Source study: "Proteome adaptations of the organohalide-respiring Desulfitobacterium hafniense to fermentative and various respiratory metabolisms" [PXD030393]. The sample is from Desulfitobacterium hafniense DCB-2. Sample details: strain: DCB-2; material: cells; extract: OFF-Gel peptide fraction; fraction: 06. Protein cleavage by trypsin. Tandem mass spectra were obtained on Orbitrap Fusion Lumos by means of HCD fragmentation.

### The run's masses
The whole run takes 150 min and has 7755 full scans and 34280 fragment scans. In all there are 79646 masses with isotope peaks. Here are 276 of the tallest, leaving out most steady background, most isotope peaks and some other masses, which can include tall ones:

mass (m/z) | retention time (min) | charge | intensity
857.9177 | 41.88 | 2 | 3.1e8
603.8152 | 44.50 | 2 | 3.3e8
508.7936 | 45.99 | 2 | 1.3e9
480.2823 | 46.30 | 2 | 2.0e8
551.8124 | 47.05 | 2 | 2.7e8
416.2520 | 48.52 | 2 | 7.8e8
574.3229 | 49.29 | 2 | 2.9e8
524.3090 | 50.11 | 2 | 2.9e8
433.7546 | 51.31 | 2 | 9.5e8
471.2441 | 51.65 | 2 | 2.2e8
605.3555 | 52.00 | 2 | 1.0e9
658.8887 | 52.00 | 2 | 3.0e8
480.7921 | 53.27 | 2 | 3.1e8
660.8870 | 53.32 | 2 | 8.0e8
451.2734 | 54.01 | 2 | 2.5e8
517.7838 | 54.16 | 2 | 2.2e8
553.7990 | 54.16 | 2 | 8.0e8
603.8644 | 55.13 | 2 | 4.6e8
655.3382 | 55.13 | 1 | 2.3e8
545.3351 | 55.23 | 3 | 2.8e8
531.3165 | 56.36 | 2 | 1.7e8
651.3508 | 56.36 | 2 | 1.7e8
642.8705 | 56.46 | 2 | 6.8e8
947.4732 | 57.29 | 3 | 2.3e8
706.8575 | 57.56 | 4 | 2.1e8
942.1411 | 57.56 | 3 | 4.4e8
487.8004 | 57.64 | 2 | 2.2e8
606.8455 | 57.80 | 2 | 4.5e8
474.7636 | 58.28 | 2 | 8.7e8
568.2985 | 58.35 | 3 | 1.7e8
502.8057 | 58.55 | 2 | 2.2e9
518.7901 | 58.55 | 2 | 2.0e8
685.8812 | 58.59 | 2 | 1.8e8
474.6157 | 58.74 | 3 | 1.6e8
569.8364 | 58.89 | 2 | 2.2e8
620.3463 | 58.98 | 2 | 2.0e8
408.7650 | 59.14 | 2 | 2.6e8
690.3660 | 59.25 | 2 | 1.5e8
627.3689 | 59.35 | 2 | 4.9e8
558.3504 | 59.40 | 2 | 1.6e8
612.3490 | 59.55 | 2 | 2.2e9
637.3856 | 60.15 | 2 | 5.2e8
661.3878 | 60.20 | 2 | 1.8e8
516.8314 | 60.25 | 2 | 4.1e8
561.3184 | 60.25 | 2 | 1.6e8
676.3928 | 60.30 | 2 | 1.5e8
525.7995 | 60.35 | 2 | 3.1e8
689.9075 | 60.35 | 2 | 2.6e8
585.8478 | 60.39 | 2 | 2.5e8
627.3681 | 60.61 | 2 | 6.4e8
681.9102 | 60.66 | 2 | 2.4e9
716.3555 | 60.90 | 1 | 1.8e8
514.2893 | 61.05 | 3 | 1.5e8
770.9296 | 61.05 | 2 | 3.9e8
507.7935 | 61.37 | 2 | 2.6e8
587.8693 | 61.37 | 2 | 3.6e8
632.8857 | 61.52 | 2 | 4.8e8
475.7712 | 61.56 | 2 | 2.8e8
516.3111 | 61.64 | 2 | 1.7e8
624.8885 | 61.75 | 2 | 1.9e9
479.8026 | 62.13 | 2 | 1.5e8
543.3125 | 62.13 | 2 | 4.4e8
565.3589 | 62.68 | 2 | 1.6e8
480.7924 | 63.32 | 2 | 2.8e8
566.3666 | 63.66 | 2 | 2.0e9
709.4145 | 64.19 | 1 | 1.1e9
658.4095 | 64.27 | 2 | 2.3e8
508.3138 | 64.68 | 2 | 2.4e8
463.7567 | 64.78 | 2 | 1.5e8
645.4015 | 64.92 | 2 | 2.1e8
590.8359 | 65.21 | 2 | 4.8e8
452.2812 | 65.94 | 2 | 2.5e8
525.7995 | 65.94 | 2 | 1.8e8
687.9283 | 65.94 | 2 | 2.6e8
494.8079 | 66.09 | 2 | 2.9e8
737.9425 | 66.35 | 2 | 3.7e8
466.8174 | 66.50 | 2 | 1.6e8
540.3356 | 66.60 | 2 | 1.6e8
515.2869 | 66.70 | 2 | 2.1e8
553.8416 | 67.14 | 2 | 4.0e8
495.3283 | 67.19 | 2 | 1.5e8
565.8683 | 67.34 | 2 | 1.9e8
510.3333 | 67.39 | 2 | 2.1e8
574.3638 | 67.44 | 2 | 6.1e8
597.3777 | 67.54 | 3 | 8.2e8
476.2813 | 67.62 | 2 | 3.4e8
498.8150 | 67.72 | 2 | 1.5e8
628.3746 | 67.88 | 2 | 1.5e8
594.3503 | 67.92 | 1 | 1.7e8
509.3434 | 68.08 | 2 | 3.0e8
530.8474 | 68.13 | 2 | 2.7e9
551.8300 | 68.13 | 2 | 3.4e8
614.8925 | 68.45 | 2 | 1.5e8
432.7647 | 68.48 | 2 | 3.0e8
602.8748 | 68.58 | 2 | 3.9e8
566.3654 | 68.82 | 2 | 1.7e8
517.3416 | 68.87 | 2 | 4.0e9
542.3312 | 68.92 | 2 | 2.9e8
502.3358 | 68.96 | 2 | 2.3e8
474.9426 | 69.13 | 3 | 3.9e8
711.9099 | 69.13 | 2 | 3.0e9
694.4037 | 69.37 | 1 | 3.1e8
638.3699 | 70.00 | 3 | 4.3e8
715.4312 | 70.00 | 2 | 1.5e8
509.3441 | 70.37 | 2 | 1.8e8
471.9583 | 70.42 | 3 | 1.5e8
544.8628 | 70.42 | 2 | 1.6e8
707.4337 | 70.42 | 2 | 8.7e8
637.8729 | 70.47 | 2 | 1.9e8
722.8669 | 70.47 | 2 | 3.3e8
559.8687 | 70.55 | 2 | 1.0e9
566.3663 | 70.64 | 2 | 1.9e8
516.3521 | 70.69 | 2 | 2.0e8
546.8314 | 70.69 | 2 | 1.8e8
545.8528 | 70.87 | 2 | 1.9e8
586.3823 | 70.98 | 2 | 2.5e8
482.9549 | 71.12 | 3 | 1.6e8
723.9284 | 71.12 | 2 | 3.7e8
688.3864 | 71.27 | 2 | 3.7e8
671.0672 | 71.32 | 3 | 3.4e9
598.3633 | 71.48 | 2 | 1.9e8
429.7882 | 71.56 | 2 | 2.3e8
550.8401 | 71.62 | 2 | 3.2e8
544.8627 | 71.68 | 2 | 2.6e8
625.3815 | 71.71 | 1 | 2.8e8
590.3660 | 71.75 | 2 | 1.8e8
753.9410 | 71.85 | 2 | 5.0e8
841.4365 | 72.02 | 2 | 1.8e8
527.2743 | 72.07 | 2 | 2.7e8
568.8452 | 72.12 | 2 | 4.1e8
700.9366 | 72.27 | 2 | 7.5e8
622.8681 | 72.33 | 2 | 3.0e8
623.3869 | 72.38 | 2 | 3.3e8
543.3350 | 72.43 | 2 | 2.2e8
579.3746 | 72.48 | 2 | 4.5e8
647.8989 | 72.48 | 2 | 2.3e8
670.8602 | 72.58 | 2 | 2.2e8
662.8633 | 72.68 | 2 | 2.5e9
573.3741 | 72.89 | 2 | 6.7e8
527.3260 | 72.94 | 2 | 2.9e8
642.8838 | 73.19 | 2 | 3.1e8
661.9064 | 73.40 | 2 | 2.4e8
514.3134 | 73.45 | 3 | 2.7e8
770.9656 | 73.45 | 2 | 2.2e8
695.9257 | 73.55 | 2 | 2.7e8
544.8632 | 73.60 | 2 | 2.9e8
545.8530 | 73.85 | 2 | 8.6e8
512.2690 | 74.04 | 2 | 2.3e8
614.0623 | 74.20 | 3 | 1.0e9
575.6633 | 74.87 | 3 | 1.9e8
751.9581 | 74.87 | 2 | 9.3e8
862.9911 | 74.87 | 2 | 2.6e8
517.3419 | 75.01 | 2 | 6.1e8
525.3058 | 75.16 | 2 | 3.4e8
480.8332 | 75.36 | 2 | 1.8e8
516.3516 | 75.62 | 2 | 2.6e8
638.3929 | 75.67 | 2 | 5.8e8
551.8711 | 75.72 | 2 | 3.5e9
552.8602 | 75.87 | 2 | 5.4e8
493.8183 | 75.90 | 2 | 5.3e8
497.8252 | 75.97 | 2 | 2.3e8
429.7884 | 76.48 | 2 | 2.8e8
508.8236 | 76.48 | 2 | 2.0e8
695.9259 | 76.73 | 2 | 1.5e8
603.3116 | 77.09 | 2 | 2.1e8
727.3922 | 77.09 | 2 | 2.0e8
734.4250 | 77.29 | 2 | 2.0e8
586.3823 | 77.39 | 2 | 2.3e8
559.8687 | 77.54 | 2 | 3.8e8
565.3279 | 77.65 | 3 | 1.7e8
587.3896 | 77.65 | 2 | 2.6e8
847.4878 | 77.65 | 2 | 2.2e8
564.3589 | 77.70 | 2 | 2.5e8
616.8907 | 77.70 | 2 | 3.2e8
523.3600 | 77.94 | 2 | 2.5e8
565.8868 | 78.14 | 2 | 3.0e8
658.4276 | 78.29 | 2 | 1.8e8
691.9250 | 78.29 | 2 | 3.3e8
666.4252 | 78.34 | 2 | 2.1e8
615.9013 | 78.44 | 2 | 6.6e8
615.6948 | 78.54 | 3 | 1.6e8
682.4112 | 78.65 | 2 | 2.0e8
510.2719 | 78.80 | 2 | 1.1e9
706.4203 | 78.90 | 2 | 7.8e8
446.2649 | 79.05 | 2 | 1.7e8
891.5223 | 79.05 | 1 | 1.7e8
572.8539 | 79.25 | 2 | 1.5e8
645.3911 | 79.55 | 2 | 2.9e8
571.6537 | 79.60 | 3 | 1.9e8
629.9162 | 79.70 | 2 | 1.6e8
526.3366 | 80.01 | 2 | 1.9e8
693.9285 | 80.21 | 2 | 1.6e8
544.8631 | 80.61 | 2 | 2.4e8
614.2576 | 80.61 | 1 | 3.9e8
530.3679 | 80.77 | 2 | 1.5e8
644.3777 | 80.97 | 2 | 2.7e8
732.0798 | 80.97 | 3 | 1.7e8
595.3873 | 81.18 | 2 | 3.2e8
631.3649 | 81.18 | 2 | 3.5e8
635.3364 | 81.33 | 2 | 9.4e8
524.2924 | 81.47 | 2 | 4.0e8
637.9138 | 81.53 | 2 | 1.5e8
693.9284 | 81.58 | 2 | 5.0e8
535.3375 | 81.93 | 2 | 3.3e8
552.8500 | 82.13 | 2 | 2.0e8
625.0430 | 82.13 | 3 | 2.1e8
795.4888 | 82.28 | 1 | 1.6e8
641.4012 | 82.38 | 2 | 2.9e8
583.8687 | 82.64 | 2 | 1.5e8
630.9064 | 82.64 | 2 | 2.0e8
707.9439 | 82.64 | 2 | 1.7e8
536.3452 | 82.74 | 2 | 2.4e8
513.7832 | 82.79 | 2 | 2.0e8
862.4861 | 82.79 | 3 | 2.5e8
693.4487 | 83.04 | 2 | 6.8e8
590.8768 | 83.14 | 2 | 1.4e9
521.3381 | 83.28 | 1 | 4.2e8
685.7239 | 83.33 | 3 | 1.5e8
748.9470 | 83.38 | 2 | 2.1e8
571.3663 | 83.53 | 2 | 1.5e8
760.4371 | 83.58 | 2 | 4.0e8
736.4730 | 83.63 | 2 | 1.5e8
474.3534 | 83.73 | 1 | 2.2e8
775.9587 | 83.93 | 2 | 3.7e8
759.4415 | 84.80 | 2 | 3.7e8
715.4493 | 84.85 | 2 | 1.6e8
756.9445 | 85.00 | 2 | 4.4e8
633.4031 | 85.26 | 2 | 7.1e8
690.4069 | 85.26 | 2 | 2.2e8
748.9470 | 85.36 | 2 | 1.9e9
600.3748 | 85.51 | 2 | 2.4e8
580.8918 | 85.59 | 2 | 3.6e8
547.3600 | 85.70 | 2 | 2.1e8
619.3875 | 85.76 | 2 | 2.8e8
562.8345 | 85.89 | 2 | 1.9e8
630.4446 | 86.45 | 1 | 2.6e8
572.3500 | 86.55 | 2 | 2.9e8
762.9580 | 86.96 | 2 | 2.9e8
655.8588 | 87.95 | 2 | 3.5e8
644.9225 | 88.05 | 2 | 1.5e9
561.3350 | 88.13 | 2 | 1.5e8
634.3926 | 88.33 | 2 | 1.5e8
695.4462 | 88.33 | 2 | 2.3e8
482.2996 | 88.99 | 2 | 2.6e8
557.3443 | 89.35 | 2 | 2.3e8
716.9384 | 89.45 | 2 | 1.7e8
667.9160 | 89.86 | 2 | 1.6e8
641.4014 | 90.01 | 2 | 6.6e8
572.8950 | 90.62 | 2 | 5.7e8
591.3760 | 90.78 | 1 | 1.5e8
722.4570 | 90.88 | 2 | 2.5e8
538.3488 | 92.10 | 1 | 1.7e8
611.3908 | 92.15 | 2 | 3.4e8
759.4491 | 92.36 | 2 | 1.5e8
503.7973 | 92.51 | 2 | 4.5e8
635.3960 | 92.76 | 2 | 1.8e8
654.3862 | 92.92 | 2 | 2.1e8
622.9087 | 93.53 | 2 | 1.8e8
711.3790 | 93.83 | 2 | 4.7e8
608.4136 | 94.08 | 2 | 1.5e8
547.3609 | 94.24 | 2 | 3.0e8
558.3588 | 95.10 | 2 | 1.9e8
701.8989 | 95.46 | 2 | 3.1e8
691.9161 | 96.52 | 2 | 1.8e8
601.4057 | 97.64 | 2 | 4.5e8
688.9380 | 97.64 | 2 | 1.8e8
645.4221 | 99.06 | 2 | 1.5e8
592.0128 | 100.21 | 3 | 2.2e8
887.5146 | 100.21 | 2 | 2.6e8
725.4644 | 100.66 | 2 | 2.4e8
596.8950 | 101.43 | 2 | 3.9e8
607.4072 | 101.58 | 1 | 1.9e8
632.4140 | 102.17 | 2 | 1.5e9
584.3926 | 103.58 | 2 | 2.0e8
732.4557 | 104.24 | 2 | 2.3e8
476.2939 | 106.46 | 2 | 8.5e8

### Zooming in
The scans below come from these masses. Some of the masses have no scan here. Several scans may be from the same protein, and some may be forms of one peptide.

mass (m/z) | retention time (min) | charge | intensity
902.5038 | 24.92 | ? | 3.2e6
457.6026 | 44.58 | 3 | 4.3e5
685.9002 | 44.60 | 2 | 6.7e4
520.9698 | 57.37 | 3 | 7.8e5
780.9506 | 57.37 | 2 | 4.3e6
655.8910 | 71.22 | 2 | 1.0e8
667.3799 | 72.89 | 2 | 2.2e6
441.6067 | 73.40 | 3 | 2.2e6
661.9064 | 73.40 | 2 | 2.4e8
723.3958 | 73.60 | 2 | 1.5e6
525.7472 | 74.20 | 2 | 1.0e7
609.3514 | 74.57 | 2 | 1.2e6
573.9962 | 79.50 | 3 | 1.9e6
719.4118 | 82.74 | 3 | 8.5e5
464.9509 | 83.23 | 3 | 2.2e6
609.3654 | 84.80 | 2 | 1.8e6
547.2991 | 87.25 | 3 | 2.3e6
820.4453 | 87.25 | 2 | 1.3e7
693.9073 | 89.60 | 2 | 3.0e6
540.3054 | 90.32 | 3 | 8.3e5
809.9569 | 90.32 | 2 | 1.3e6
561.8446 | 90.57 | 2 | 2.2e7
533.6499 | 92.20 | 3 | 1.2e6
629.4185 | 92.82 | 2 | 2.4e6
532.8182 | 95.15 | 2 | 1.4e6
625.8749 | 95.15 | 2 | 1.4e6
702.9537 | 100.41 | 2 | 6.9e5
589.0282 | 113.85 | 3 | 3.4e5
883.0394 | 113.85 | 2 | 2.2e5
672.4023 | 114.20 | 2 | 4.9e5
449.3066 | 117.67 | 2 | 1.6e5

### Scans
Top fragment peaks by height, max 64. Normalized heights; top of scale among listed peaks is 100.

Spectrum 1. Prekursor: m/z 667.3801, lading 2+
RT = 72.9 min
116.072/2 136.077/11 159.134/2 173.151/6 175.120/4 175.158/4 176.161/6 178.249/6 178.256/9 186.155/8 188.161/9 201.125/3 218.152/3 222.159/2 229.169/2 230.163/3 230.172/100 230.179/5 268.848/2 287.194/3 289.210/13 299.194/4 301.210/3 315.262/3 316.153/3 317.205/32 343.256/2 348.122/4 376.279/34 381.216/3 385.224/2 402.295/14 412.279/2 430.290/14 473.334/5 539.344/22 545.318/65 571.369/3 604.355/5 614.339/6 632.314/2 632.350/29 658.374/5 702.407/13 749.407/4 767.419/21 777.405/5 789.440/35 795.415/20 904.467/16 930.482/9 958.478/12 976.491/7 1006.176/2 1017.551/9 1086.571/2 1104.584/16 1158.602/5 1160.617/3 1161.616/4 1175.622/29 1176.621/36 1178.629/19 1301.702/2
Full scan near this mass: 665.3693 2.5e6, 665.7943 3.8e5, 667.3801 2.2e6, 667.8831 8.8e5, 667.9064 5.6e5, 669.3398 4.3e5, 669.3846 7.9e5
Proposed peptides:
1) [TMT6plex]-SIDSYYK[TMT6plex] (prob. 0.99)
Assigned peaks: 136.08 Y immonium, 230.17 tag ion, 289.21 a1+, 316.15 int IDS, 317.21 b1+, 376.28 y1+, 402.30 a2+, 412.28 b2-H2O+, 430.29 b2+, 539.34 y2+, 545.32 b3+, 604.36 a4+, 614.34 b4-H2O+, 632.35 b4+, 658.37 parent-H2O++, 702.41 y3+, 767.42 a5+, 777.41 b5-H2O+, 789.44 y4+, 795.42 b5+, 904.47 y5+, 930.48 a6+, 958.48 b6+, 1017.55 y6+

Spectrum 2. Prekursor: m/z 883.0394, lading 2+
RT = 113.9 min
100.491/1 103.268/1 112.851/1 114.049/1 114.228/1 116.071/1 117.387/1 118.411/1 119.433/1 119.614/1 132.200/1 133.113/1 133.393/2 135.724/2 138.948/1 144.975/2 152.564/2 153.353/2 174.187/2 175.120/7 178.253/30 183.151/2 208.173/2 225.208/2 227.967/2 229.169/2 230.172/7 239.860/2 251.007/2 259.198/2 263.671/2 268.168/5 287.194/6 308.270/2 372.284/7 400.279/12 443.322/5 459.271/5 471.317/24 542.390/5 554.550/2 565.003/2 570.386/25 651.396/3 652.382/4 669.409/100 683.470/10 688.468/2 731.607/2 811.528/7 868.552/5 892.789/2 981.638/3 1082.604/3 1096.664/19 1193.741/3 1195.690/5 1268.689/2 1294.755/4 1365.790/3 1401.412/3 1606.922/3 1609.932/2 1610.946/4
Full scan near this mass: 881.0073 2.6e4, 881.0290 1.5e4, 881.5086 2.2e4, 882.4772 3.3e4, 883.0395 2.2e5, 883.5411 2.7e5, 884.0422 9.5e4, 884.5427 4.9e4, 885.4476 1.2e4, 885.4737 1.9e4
Proposed peptides:
1) [TMT6plex]-GLAVIQGLDPLGVGAR (prob. 0.99)
Assigned peaks: 175.12 y1+, 230.17 tag ion, 259.20 a1+, 268.17 int PLG, 287.19 b1+, 372.28 a2+, 400.28 b2+, 443.32 a3+, 459.27 y5+, 471.32 b3+, 542.39 a4+, 570.39 b4+, 652.38 y7-NH3+, 669.41 y7+, 683.47 b5+, 811.53 b6+, 868.55 b7+, 981.64 b8+, 1082.60 y11+, 1096.66 b9+, 1195.69 y12+, 1294.76 y13+, 1365.79 y14+

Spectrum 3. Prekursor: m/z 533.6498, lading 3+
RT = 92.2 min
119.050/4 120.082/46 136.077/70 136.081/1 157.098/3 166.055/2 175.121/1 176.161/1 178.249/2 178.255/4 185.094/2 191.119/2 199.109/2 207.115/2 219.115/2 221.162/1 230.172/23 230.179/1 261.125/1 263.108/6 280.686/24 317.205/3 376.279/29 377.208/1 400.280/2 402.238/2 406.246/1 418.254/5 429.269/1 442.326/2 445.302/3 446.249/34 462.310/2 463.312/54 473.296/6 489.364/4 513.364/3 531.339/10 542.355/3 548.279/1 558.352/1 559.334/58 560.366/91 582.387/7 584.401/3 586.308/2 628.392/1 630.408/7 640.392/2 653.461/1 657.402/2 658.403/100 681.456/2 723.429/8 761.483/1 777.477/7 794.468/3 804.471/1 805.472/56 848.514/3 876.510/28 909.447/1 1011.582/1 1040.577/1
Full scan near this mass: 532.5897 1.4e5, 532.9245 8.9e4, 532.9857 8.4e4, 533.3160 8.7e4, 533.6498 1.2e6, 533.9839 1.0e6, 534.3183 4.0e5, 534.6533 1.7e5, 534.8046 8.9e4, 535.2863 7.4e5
Proposed peptides:
1) [TMT6plex]-SEIVFAYPSK[TMT6plex] (prob. 0.99)
Assigned peaks: 120.08 F immonium, 136.08 Y immonium, 157.10 int PS-CO, 185.09 int PS, 191.12 int FA-CO, 219.12 int FA, 230.17 tag ion, 261.13 int YP, 280.69 y3++, 317.21 b1+, 376.28 y1+, 418.25 a2+, 445.30 y2-H2O+, 446.25 b2+, 463.31 y2+, 531.34 a3+, 542.36 y3-H2O+, 559.33 b3+, 560.37 y3+, 630.41 a4+, 640.39 b4-H2O+, 658.40 b4+, 723.43 y4+, 777.48 a5+, 794.47 y5+, 805.47 b5+, 848.51 a6+, 876.51 b6+

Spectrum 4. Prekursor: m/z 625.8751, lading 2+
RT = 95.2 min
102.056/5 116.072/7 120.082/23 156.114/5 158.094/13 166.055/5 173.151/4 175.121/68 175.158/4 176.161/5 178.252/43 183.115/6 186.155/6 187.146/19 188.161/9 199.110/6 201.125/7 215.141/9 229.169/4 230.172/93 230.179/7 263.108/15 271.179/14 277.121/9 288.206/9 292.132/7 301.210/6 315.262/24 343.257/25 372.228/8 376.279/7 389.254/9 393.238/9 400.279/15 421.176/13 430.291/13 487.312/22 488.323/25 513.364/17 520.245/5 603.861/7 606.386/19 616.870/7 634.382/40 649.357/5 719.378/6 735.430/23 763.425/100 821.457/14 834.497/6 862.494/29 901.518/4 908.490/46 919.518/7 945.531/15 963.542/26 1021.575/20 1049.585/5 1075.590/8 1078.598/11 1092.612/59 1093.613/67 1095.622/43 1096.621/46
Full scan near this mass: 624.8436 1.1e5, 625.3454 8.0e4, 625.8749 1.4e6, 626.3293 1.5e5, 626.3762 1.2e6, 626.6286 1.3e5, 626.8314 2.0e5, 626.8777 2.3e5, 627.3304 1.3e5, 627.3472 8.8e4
Proposed peptides:
1) [TMT6plex]-LSGFEVTLR (prob. 0.99)
Assigned peaks: 102.06 E immonium, 120.08 F immonium, 158.09 y1-NH3+, 175.12 y1+, 183.12 int VT-H2O, 187.15 int TL-CO, 201.13 int VT, 215.14 int TL, 230.17 tag ion, 271.18 y2-NH3+, 277.12 int FE, 288.21 y2+, 292.13 int SGF, 315.26 a1+, 343.26 b1+, 372.23 y3-NH3+, 389.25 y3+, 421.18 int SGFE, 430.29 b2+, 487.31 b3+, 488.32 y4+, 606.39 a4+, 616.87 parent-H2O++, 634.38 b4+, 735.43 a5+, 763.43 b5+, 821.46 y7+, 834.50 a6+, 862.49 b6+, 908.49 y8+, 945.53 b7-H2O+, 963.54 b7+

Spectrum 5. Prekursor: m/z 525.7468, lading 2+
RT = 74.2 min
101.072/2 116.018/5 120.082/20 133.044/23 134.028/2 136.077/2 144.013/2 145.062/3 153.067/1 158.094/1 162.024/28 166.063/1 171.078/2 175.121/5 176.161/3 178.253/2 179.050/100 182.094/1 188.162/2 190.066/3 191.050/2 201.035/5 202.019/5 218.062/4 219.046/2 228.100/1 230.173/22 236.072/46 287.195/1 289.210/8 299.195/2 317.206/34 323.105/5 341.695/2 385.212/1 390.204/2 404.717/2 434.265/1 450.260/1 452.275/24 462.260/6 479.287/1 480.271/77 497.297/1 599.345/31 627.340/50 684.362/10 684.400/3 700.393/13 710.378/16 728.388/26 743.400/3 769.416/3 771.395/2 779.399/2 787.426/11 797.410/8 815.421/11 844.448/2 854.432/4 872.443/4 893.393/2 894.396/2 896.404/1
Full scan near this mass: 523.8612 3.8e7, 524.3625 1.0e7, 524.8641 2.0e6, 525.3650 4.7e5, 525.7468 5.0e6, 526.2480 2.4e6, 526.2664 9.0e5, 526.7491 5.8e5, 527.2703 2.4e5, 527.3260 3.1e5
Proposed peptides: not identified

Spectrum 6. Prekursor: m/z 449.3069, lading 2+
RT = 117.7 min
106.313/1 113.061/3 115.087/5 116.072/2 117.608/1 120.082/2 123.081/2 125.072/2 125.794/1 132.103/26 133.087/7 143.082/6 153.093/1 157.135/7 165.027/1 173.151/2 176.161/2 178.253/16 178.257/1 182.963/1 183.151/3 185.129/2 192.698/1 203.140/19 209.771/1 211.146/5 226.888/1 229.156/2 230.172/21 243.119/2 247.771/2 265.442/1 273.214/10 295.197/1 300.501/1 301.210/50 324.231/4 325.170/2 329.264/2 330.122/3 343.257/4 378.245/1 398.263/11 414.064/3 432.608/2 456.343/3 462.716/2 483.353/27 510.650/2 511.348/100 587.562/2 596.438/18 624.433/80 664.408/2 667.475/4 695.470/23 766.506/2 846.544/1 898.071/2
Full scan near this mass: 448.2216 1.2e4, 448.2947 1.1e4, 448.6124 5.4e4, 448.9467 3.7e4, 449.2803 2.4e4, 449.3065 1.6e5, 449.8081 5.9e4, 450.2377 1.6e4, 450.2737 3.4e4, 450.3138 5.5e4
Proposed peptides:
1) [TMT6plex]-APLLAAL (prob. 0.98)
Assigned peaks: 115.09 int AA-CO, 132.10 y1+, 143.08 int AA, 183.15 int PL-CO, 185.13 y2-H2O+, 203.14 y2+, 211.15 int PL, 230.17 tag ion, 273.21 a1+, 301.21 b1+, 324.23 int PLL, 398.26 b2+, 483.35 a3+, 511.35 b3+, 596.44 a4+, 624.43 b4+, 667.48 a5+, 695.47 b5+, 766.51 b6+

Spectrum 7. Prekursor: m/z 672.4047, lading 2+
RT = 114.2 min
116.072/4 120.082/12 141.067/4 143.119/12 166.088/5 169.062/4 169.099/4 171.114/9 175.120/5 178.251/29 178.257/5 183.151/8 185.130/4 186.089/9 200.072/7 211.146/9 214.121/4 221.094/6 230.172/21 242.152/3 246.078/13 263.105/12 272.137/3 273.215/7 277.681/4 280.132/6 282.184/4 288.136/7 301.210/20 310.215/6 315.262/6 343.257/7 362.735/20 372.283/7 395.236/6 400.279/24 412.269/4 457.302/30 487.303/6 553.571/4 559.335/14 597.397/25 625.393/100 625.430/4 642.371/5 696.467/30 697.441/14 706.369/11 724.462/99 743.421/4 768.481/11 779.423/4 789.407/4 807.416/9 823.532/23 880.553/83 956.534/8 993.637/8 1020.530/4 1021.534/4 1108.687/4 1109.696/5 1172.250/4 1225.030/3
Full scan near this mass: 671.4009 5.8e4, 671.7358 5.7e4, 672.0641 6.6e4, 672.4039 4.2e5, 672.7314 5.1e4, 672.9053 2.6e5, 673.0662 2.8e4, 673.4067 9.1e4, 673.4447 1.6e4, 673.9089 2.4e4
Proposed peptides:
1) [TMT6plex]-AVGPAVVGIANF (prob. 0.99)
Assigned peaks: 120.08 F immonium, 143.12 int AV-CO, 166.09 y1+, 169.10 int PA, 171.11 int AV, 185.13 int IA, 186.09 int AN, 230.17 tag ion, 242.15 int GIA, 263.11 y2-NH3+, 273.22 a1+, 280.13 y2+, 301.21 b1+, 372.28 a2+, 400.28 b2+, 457.30 b3+, 597.40 a5+, 625.39 b5+, 696.47 a6+, 724.46 b6+, 823.53 b7+, 880.55 b8+, 993.64 b9+

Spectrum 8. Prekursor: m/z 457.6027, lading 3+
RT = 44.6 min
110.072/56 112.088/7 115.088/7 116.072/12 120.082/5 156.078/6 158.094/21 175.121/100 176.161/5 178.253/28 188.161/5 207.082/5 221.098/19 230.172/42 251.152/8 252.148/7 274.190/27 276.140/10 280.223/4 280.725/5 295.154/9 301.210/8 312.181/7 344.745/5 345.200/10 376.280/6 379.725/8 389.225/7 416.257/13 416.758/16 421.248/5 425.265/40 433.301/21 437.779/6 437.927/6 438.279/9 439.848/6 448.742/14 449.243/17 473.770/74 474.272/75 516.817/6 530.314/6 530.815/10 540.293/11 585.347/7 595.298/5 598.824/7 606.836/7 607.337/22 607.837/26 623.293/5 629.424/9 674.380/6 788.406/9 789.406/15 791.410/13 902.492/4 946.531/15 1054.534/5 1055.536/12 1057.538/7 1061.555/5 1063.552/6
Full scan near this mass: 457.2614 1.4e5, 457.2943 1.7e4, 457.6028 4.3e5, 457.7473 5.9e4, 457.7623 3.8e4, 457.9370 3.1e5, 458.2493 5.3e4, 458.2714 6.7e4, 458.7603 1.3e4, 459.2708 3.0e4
Proposed peptides:
1) [TMT6plex]-K[TMT6plex]EDN[Deamidated]LHR (prob. 0.95)
Assigned peaks: 110.07 H immonium, 112.09 R-NH3 immonium, 158.09 y1-NH3+, 175.12 y1+, 230.17 tag ion, 295.15 y2-NH3+, 312.18 y2+, 416.26 b3++, 425.27 y3+, 473.77 b4++, 474.27 b4++ isotope, 530.31 b5++, 540.29 y4+, 946.53 b4+

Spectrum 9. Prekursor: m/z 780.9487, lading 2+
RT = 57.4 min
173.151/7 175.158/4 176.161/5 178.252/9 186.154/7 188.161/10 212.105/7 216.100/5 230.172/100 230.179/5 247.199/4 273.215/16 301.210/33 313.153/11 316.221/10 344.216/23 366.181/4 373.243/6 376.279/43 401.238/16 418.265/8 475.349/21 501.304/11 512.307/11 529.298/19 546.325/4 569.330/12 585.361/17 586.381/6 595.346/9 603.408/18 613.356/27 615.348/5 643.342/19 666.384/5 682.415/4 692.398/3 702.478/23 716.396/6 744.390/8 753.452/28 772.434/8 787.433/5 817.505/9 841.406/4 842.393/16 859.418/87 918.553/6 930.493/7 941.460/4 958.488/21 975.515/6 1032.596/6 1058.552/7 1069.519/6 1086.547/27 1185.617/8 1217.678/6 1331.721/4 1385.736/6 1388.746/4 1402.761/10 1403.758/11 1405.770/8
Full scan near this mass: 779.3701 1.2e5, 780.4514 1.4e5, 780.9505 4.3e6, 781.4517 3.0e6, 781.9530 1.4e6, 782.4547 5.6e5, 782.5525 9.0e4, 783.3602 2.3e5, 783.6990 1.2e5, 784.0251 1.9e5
Proposed peptides:
1) [TMT6plex]-NGQNTDVQVK[TMT6plex] (prob. 0.99)
Assigned peaks: 216.10 int NT, 230.17 tag ion, 316.22 a1+, 344.22 b1+, 373.24 a2+, 376.28 y1+, 401.24 b2+, 475.35 y2+, 501.30 a3+, 529.30 b3+, 586.38 y3-NH3+, 603.41 y3+, 615.35 a4+, 643.34 b4+, 702.48 y4+, 716.40 a5+, 744.39 b5+, 772.43 parent-NH3++, 817.51 y5+, 841.41 b6-H2O+, 842.39 b6-NH3+, 859.42 b6+, 918.55 y6+, 930.49 a7+, 941.46 b7-NH3+, 958.49 b7+, 1032.60 y7+, 1058.55 a8+, 1069.52 b8-NH3+, 1086.55 b8+, 1185.62 b9+, 1217.68 y9+

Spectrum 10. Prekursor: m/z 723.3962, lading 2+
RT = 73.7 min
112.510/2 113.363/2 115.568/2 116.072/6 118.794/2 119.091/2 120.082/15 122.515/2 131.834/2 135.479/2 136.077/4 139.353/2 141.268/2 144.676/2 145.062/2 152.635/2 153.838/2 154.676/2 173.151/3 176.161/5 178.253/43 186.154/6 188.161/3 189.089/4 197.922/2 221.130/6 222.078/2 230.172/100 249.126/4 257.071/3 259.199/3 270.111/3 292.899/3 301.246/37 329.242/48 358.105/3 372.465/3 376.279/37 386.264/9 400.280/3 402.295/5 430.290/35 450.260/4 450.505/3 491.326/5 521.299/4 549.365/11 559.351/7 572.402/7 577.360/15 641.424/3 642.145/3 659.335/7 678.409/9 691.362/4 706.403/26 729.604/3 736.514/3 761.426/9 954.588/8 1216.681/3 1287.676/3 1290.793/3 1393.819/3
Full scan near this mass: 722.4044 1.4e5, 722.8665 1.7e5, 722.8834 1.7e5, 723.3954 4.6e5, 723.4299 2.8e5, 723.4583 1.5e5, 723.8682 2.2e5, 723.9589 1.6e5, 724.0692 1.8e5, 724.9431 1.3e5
Proposed peptides: unidentified

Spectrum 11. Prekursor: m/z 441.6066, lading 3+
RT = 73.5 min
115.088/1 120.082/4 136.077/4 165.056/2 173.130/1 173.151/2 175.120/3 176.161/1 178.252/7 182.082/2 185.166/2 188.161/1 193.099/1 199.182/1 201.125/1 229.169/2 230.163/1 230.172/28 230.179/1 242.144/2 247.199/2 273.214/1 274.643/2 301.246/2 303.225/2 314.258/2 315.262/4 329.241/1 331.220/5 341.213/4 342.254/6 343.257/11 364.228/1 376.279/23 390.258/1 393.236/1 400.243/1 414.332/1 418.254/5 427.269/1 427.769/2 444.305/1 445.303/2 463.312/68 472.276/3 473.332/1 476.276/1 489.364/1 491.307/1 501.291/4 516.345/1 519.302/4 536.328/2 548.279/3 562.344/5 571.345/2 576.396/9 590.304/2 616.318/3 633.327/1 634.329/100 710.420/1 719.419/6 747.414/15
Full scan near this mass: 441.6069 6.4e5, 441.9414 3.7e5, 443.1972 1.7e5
Proposed peptides:
1) [TMT6plex]-TSTDLISK[TMT6plex] (prob. 0.99)
Assigned peaks: 173.13 int IS-CO, 201.13 int IS, 230.17 tag ion, 303.23 a1+, 331.22 b1+, 376.28 y1+, 390.26 a2+, 400.24 b2-H2O+, 418.25 b2+, 445.30 y2-H2O+, 463.31 y2+, 491.31 a3+, 501.29 b3-H2O+, 519.30 b3+, 576.40 y3+, 616.32 b4-H2O+, 634.33 b4+, 719.42 a5+, 747.41 b5+

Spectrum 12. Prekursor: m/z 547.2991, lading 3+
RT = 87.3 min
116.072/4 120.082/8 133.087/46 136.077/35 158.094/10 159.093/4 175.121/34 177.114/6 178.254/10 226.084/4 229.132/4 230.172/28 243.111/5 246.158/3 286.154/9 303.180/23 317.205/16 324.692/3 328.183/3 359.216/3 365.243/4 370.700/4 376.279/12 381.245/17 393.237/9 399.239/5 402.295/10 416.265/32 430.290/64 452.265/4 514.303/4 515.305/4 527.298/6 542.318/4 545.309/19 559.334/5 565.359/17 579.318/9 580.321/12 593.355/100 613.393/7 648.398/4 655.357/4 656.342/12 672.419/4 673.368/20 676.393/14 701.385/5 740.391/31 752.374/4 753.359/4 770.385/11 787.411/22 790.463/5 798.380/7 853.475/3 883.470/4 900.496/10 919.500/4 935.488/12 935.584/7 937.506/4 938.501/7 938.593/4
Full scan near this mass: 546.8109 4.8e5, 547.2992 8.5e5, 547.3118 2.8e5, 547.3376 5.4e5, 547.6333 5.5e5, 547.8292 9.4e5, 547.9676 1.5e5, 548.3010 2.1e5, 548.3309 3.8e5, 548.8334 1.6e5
Proposed peptides:
1) [TMT6plex]-SLYM[Oxidation]LNQELGAR (prob. 0.99)
Assigned peaks: 136.08 Y immonium, 158.09 y1-NH3+, 175.12 y1+, 229.13 y2-NH3+, 230.17 tag ion, 243.11 int NQ, 246.16 y2+, 286.15 y3-NH3+, 303.18 y3+, 317.21 b1+, 328.18 y6-H2O++, 399.24 y4-NH3+, 402.30 a2+, 416.27 y4+, 430.29 b2+, 527.30 y5-H2O+, 545.31 y5+, 565.36 a3+, 593.36 b3+, 655.36 y6-H2O+, 656.34 y6-NH3+, 673.37 y6+, 676.39 b4-CH4SO+, 740.39 b4+, 770.39 y7-NH3+, 787.41 y7+, 853.48 b5+, 883.47 y8-NH3+, 900.50 y8+

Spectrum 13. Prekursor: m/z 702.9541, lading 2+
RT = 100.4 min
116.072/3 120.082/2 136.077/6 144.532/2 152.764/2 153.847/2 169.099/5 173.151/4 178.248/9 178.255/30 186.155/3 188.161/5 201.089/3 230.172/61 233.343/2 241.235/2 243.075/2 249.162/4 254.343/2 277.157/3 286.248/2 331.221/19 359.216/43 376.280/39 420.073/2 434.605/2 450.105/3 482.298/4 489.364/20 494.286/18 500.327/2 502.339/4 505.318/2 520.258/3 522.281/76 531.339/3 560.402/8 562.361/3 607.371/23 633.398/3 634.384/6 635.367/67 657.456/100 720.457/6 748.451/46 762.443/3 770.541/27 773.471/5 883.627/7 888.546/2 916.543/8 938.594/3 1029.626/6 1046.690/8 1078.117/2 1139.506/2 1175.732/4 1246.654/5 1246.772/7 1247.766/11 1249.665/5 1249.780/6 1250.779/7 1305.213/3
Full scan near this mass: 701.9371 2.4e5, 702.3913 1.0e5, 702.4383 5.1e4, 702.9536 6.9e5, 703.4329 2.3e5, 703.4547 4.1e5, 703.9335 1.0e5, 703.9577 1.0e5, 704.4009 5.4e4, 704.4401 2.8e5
Proposed peptides:
1) [TMT6plex]-EYILPALK[TMT6plex] (prob. 0.99)
Assigned peaks: 136.08 Y immonium, 169.10 int PA, 230.17 tag ion, 249.16 int YI-CO, 277.16 int YI, 331.22 a1+, 359.22 b1+, 376.28 y1+, 489.36 y2+, 494.29 a2+, 522.28 b2+, 560.40 y3+, 607.37 a3+, 635.37 b3+, 657.46 y4+, 720.46 a4+, 748.45 b4+, 770.54 y5+, 883.63 y6+, 888.55 a6+, 916.54 b6+, 1029.63 b7+, 1046.69 y7+

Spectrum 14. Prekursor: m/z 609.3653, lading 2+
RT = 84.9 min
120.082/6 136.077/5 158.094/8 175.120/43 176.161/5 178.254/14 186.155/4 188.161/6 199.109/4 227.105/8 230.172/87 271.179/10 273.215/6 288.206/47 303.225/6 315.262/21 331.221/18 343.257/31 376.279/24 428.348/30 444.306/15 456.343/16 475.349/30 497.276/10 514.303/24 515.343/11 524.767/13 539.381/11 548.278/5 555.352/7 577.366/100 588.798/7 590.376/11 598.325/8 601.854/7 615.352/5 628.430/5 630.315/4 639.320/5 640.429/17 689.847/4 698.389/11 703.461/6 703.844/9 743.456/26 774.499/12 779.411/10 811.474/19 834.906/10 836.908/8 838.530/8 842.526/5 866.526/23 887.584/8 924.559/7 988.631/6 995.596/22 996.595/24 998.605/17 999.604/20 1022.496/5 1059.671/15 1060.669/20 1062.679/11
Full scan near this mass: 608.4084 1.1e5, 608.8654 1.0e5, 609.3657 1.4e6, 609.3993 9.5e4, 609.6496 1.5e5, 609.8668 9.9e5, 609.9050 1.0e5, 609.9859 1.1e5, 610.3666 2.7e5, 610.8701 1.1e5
Proposed peptides:
1) [TMT6plex]-LIM[Oxidation]TPELR (prob. 0.99)
Assigned peaks: 158.09 y1-NH3+, 175.12 y1+, 230.17 tag ion, 271.18 y2-NH3+, 288.21 y2+, 315.26 a1+, 343.26 b1+, 428.35 a2+, 456.34 b2+, 497.28 y4-NH3+, 514.30 y4+, 539.38 b3-CH4SO+, 577.37 parent-CH4SO++, 598.33 y5-NH3+, 615.35 y5+, 640.43 b4-CH4SO+, 698.39 y6-CH4SO+, 811.47 y7-CH4SO+, 866.53 b6-CH4SO+

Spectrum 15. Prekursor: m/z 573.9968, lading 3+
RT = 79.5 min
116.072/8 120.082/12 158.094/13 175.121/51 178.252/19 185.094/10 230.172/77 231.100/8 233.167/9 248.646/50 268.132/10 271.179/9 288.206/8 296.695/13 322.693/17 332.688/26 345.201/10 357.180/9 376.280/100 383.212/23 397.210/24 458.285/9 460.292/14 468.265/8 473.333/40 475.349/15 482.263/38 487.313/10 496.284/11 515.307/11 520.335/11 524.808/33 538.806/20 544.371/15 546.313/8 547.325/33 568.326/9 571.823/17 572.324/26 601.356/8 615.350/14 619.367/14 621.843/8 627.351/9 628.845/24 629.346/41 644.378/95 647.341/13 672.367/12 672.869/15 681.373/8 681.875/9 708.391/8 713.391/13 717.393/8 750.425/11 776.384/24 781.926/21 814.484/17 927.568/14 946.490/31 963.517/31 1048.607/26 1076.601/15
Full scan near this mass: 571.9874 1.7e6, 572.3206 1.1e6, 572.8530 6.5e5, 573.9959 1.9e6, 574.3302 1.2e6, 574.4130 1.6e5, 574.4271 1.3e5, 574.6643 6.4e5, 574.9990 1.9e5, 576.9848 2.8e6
Proposed peptides:
1) [TMT6plex]-YRDELGIPSTALR (prob. 0.99)
Assigned peaks: 158.09 y1-NH3+, 175.12 y1+, 185.09 int PS, 230.17 tag ion, 271.18 y2-NH3+, 288.21 y2+, 322.69 y6++, 332.69 b3++, 357.18 int PSTA, 397.21 b4++, 460.29 y4+, 482.26 b6++, 538.81 b7++, 547.33 y5+, 568.33 parent-NH3+++, 621.84 b9-H2O++, 627.35 y6-NH3+, 644.38 y6+, 647.34 b3-NH3+, 672.37 b10-H2O++, 672.87 b10-H2O++ isotope, 681.37 b10++, 681.88 b10++ isotope, 776.38 b4-NH3+, 814.48 y8+, 927.57 y9+, 946.49 b6-NH3+, 963.52 b6+, 1048.61 a7+, 1076.60 b7+

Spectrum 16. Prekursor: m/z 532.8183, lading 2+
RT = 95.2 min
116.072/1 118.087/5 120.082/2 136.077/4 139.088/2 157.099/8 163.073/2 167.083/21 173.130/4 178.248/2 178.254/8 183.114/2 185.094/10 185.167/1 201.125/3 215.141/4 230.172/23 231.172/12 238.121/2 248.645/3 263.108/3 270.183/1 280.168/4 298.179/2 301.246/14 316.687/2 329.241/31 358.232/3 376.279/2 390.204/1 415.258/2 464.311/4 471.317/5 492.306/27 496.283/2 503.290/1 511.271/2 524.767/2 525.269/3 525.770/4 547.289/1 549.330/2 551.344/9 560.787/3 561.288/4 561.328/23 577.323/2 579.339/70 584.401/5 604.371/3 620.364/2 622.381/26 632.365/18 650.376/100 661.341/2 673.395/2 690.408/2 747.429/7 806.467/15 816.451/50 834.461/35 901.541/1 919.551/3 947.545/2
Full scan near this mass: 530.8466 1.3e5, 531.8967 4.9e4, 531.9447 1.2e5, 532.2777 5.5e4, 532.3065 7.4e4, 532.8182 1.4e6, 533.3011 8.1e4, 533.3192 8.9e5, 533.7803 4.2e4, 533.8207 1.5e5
Proposed peptides:
1) [TMT6plex]-VYSAPSLV (prob. 0.99)
Assigned peaks: 118.09 y1+, 136.08 Y immonium, 157.10 int PS-CO, 167.08 int PS-H2O, 173.13 int SL-CO, 183.11 int SL-H2O, 185.09 int PS, 201.13 int SL, 230.17 tag ion, 231.17 y2+, 280.17 int PSL-H2O, 298.18 int PSL, 301.25 a1+, 329.24 b1+, 415.26 y4+, 464.31 a2+, 492.31 b2+, 551.34 a3+, 561.33 b3-H2O+, 579.34 b3+, 622.38 a4+, 632.37 b4-H2O+, 650.38 b4+, 747.43 b5+, 806.47 a6+, 816.45 b6-H2O+, 834.46 b6+, 919.55 a7+, 947.55 b7+

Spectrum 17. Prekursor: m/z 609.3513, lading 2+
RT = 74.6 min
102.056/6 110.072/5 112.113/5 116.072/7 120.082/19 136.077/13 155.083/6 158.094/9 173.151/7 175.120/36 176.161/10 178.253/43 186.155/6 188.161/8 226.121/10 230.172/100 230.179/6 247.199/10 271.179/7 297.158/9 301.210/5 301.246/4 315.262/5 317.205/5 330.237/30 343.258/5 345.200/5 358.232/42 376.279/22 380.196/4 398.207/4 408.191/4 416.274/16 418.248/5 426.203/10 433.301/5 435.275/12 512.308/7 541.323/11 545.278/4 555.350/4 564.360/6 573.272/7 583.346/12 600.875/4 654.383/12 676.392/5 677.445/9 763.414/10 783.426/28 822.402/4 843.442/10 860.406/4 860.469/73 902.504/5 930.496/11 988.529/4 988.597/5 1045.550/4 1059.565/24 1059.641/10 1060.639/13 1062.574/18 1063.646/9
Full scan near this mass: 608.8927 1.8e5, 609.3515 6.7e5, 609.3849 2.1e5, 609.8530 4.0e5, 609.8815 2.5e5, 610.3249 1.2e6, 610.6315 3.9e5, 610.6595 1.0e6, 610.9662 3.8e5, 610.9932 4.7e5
Proposed peptides:
1) [TMT6plex]-QPGAAEFLR (prob. 0.99)
Assigned peaks: 102.06 E immonium, 120.08 F immonium, 158.09 y1-NH3+, 175.12 y1+, 226.12 int PGA, 230.17 tag ion, 271.18 y2-NH3+, 297.16 int PGAA, 330.24 a1+, 358.23 b1+, 418.25 y3-NH3+, 426.20 int PGAAE, 435.28 y3+, 512.31 b3+, 555.35 a4+, 573.27 int PGAAEF, 583.35 b4+, 654.38 b5+, 763.41 y7+, 783.43 b6+, 843.44 y8-NH3+, 860.47 y8+, 902.50 a7+, 930.50 b7+

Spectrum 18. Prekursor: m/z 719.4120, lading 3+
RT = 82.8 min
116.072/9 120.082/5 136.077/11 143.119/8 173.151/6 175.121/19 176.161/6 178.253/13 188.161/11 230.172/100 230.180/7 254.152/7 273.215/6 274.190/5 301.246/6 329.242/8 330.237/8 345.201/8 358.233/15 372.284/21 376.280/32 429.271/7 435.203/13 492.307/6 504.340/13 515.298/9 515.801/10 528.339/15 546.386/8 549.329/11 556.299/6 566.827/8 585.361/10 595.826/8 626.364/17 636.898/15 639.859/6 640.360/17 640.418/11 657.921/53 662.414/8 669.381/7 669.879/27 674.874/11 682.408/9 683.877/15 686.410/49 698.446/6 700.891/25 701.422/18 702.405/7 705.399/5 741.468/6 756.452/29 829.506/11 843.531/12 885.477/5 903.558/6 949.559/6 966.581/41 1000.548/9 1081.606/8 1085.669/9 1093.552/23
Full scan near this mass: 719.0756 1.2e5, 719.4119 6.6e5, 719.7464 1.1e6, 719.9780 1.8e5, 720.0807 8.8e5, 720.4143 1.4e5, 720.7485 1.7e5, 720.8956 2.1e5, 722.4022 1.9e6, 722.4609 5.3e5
Proposed peptides:
1) [TMT6plex]-QAVLDYRDPQTPVGIVR (prob. 0.99)
Assigned peaks: 136.08 Y immonium, 175.12 y1+, 230.17 tag ion, 254.15 int PVG, 274.19 y2+, 330.24 a1+, 358.23 b1+, 429.27 b2+, 435.20 int DYR, 528.34 b3+, 595.83 b8++, 640.42 y6+, 700.89 y12++, 741.47 y7+, 756.45 b5+, 885.48 b14++, 949.56 y9-NH3+, 966.58 y9+, 1081.61 y10+

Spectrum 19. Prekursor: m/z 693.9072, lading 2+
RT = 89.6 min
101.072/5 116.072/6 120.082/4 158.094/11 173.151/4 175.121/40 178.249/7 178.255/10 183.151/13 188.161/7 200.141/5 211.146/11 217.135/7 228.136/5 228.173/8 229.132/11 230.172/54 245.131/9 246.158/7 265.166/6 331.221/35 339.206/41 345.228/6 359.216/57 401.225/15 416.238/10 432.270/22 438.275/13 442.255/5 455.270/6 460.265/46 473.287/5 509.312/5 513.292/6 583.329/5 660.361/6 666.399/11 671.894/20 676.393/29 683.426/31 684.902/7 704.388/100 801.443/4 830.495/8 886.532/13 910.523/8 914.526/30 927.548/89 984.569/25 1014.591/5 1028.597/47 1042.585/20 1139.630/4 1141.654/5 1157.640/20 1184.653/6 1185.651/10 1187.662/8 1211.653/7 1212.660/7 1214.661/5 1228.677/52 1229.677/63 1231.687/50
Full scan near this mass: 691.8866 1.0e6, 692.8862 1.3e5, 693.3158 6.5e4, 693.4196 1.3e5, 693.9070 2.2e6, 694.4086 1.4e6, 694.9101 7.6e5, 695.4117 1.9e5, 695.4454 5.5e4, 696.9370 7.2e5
Proposed peptides:
1) [TMT6plex]-ETPFPLQVAR (prob. 0.99)
Assigned peaks: 101.07 Q immonium, 120.08 F immonium, 158.09 y1-NH3+, 175.12 y1+, 183.15 int PL-CO, 200.14 int QV-CO, 211.15 int PL, 217.14 int PF-CO, 228.14 int QV, 229.13 y2-NH3+, 230.17 tag ion, 245.13 int PF, 246.16 y2+, 331.22 a1+, 339.21 int PLQ, 345.23 y3+, 359.22 b1+, 432.27 a2+, 438.28 int PLQV, 442.26 b2-H2O+, 455.27 int PFPL, 460.27 b2+, 473.29 y4+, 509.31 int PLQVA, 583.33 int PFPLQ, 666.40 y6-NH3+, 676.39 a4+, 683.43 y6+, 684.90 parent-H2O++, 704.39 b4+, 801.44 b5+, 830.50 y7+, 886.53 a6+, 910.52 y8-NH3+, 914.53 b6+, 927.55 y8+, 1014.59 a7+, 1028.60 y9+, 1042.59 b7+, 1141.65 b8+

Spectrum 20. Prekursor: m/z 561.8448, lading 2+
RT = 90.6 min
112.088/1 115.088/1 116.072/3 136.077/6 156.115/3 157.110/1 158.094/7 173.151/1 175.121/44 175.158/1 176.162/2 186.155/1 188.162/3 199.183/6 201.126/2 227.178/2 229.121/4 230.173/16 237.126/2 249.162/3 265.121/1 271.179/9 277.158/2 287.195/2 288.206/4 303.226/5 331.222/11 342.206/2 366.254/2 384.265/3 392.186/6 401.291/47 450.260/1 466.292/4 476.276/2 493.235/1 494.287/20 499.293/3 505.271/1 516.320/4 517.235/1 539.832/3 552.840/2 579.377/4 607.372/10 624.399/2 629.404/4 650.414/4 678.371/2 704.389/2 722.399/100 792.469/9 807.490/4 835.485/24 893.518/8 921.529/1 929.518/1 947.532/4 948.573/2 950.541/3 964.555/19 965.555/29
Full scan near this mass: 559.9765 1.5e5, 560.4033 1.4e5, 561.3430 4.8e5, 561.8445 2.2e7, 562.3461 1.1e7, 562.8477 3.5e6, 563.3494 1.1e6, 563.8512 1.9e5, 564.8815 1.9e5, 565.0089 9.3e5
Proposed peptides:
1) [TMT6plex]-TYIDLIR (prob. 0.99)
Assigned peaks: 112.09 R-NH3 immonium, 136.08 Y immonium, 157.11 y1-H2O+, 158.09 y1-NH3+, 175.12 y1+, 199.18 int LI-CO, 201.13 int ID-CO, 227.18 int LI, 229.12 int ID, 230.17 tag ion, 249.16 int YI-CO, 271.18 y2-NH3+, 277.16 int YI, 288.21 y2+, 303.23 a1+, 331.22 b1+, 342.21 int IDL, 384.27 y3-NH3+, 392.19 int YID, 401.29 y3+, 466.29 a2+, 476.28 b2-H2O+, 494.29 b2+, 499.29 y4-NH3+, 505.27 int YIDL, 516.32 y4+, 552.84 parent-H2O++, 579.38 a3+, 607.37 b3+, 629.40 y5+, 704.39 b4-H2O+, 722.40 b4+, 792.47 y6+, 807.49 a5+, 835.49 b5+, 948.57 b6+

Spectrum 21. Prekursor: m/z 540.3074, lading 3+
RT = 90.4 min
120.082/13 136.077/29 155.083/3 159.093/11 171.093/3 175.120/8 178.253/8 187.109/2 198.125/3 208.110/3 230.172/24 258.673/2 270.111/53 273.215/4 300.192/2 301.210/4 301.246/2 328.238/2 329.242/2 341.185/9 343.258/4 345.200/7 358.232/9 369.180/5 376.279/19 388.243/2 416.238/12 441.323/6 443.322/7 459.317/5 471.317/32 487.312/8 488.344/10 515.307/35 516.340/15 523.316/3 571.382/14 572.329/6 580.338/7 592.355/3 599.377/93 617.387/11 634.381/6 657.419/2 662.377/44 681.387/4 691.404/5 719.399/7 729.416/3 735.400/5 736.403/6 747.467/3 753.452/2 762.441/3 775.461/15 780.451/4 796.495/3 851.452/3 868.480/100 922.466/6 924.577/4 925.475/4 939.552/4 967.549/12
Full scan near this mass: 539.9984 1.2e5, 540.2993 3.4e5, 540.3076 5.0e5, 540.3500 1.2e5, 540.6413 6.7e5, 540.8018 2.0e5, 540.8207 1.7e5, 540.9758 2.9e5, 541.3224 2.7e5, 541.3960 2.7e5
Proposed peptides:
1) [TMT6plex]-DAVFIYTGM[Oxidation]K[TMT6plex] (prob. 0.99)
Assigned peaks: 120.08 F immonium, 136.08 Y immonium, 230.17 tag ion, 345.20 b1+, 376.28 y1+, 388.24 a2+, 416.24 b2+, 459.32 y2-CH4SO+, 487.31 a3+, 515.31 b3+, 516.34 y3-CH4SO+, 523.32 y2+, 580.34 y3+, 617.39 y4-CH4SO+, 634.38 a4+, 662.38 b4+, 681.39 y4+, 747.47 a5+, 775.46 b5+, 780.45 y5-CH4SO+

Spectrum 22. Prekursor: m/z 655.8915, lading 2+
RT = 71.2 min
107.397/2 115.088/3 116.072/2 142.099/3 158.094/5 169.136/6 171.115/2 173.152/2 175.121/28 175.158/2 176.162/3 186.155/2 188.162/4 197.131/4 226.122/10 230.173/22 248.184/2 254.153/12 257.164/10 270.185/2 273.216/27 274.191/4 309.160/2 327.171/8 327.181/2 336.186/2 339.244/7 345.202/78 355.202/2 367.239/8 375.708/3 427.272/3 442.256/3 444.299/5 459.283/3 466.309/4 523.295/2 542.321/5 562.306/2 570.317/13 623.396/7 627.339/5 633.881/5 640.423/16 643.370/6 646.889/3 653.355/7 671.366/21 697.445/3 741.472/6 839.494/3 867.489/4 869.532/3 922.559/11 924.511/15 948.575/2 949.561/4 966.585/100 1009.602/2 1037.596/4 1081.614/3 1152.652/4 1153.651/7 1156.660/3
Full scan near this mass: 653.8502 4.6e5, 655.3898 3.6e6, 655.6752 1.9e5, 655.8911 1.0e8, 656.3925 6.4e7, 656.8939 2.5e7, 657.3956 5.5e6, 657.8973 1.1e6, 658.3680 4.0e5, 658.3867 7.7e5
Relative to scan 18, the neutral mass is about 845.45 Da lighter. Shared peaks include scan 18's y1+, y2+, y6+, y7+ and y9+.
Proposed peptides:
1) [TMT6plex]-DPQTPVGIVR (prob. 0.99)
Assigned peaks: 158.09 y1-NH3+, 169.14 int PV-CO, 171.12 int GI, 175.12 y1+, 197.13 int PV, 226.12 int PQ, 230.17 tag ion, 254.15 int PVG, 257.16 y2-NH3+, 270.19 int VGI, 274.19 y2+, 309.16 int PQT-H2O, 327.17 int PQT, 345.20 b1+, 355.20 int TPVG, 367.24 int PVGI, 427.27 y4-NH3+, 442.26 b2+, 444.30 y4+, 466.31 int PVGIV, 523.30 int PQTPV, 542.32 a3+, 570.32 b3+, 623.40 y6-NH3+, 640.42 y6+, 643.37 a4+, 646.89 parent-H2O++, 653.36 b4-H2O+, 671.37 b4+, 741.47 y7+, 839.49 a6+, 867.49 b6+, 869.53 y8+, 924.51 b7+, 948.58 y9-H2O+, 949.56 y9-NH3+, 966.59 y9+, 1009.60 a8+, 1037.60 b8+

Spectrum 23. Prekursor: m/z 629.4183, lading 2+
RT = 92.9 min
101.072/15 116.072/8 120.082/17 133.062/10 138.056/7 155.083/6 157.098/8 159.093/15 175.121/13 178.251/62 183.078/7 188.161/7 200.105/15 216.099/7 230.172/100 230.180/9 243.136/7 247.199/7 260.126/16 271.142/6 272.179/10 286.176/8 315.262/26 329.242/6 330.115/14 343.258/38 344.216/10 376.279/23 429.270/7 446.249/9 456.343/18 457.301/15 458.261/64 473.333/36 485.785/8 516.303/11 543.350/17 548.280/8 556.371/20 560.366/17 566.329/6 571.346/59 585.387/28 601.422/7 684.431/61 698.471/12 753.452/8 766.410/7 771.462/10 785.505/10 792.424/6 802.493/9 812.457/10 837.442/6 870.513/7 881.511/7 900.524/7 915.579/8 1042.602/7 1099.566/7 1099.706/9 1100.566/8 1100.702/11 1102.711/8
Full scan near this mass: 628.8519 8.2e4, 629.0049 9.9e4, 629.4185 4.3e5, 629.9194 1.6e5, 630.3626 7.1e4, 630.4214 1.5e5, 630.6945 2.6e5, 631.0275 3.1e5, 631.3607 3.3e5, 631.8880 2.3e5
Proposed peptides:
1) [TMT6plex]-LLEISPK[TMT6plex] (prob. 0.95)
Assigned peaks: 230.17 tag ion, 315.26 a1+, 343.26 b1+, 376.28 y1+, 456.34 b2+, 473.33 y2+, 560.37 y3+, 585.39 b3+, 698.47 b4+, 785.51 b5+, 802.49 y5+, 915.58 y6+

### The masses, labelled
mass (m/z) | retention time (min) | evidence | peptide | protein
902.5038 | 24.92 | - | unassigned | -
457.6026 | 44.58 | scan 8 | [TMT6plex]-K[TMT6plex]EDN[Deamidated]LHR | rny
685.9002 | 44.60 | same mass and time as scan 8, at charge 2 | [TMT6plex]-K[TMT6plex]EDN[Deamidated]LHR | rny
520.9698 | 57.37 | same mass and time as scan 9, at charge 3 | [TMT6plex]-NGQNTDVQVK[TMT6plex] | 2-alkenal reductase (B8G0H3)
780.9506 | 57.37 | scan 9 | [TMT6plex]-NGQNTDVQVK[TMT6plex] | 2-alkenal reductase (B8G0H3)
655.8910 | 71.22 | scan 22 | [TMT6plex]-DPQTPVGIVR | Precorrin-3B C17-methyltransferase (B8G238)
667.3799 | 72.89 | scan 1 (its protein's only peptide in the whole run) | [TMT6plex]-SIDSYYK[TMT6plex] | Zinc finger SWIM domain protein (B8FRC7) (rests on one peptide)
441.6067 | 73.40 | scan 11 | [TMT6plex]-TSTDLISK[TMT6plex] | Ferritin (B8FST0)
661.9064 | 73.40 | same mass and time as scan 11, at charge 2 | [TMT6plex]-TSTDLISK[TMT6plex] | Ferritin (B8FST0)
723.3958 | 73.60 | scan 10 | unassigned | -
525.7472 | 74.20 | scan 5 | unassigned | -
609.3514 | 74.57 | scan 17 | [TMT6plex]-QPGAAEFLR | Transcriptional regulator, MerR family (B8FZR9)
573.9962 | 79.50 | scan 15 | [TMT6plex]-YRDELGIPSTALR | RNA polymerase, sigma 54 subunit, RpoN (B8FXW3)
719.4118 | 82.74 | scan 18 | [TMT6plex]-QAVLDYRDPQTPVGIVR | Precorrin-3B C17-methyltransferase (B8G238)
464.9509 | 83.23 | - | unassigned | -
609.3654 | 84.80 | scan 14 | [TMT6plex]-LIM[Oxidation]TPELR | RNA polymerase, sigma 54 subunit, RpoN (B8FXW3)
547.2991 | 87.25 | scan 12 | [TMT6plex]-SLYM[Oxidation]LNQELGAR | Ferritin (B8FST0)
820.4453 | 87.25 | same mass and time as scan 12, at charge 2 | [TMT6plex]-SLYM[Oxidation]LNQELGAR | Ferritin (B8FST0)
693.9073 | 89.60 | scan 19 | [TMT6plex]-ETPFPLQVAR | Uncharacterized protein (B8FSK7)
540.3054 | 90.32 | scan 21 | [TMT6plex]-DAVFIYTGM[Oxidation]K[TMT6plex] | Transcriptional regulator, MerR family (B8FZR9)
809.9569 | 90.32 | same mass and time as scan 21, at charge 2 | [TMT6plex]-DAVFIYTGM[Oxidation]K[TMT6plex] | Transcriptional regulator, MerR family (B8FZR9)
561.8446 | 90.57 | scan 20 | [TMT6plex]-TYIDLIR | Precorrin-3B C17-methyltransferase (B8G238)
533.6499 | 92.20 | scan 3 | [TMT6plex]-SEIVFAYPSK[TMT6plex] | Uncharacterized protein (B8FSK7)
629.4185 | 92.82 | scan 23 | [TMT6plex]-LLEISPK[TMT6plex] | Uncharacterized protein (B8FSK7)
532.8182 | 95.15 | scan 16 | [TMT6plex]-VYSAPSLV | Ferritin (B8FST0)
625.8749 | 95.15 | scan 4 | [TMT6plex]-LSGFEVTLR | Uncharacterized protein (B8FSK7)
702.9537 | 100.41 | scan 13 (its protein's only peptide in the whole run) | [TMT6plex]-EYILPALK[TMT6plex] | Stage 0 sporulation protein A homolog (B8G148) (rests on one peptide)
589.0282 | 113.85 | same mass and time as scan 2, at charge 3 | [TMT6plex]-GLAVIQGLDPLGVGAR | RNA polymerase, sigma 54 subunit, RpoN (B8FXW3)
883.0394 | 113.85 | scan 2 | [TMT6plex]-GLAVIQGLDPLGVGAR | RNA polymerase, sigma 54 subunit, RpoN (B8FXW3)
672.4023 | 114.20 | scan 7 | [TMT6plex]-AVGPAVVGIANF | 2-alkenal reductase (B8G0H3)
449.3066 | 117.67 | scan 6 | [TMT6plex]-APLLAAL | Ferritin (B8FST0)

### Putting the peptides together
- Scans 2, 14 and 15: 3 peptides of RNA polymerase, sigma 54 subunit, RpoN (Dhaf_4719, B8FXW3). These scans cover residues 15-22, 174-189 and 452-464 of its 467 residues.
- Scans 3, 4, 19 and 23: 4 peptides of Uncharacterized protein (Dhaf_2184, B8FSK7). These scans cover residues 276-284, 337-353 and 445-454 of its 709 residues.
- Scans 6, 11, 12 and 16: 4 peptides of Ferritin (Dhaf_2260, B8FST0). These scans cover residues 85-91, 133-140 and 150-169 of its 170 residues.
- Scans 7 and 9: 2 peptides of 2-alkenal reductase (Dhaf_4915, B8G0H3). These scans cover residues 84-95 and 369-378 of its 385 residues.
- Scans 17 and 21: 2 peptides of Transcriptional regulator, MerR family (Dhaf_1083, B8FZR9). These scans cover residues 235-253 of its 254 residues.
- Scans 18, 20 and 22: 3 peptides of Precorrin-3B C17-methyltransferase (Dhaf_1300, B8G238). These scans cover residues 45-51 and 187-203 of its 253 residues.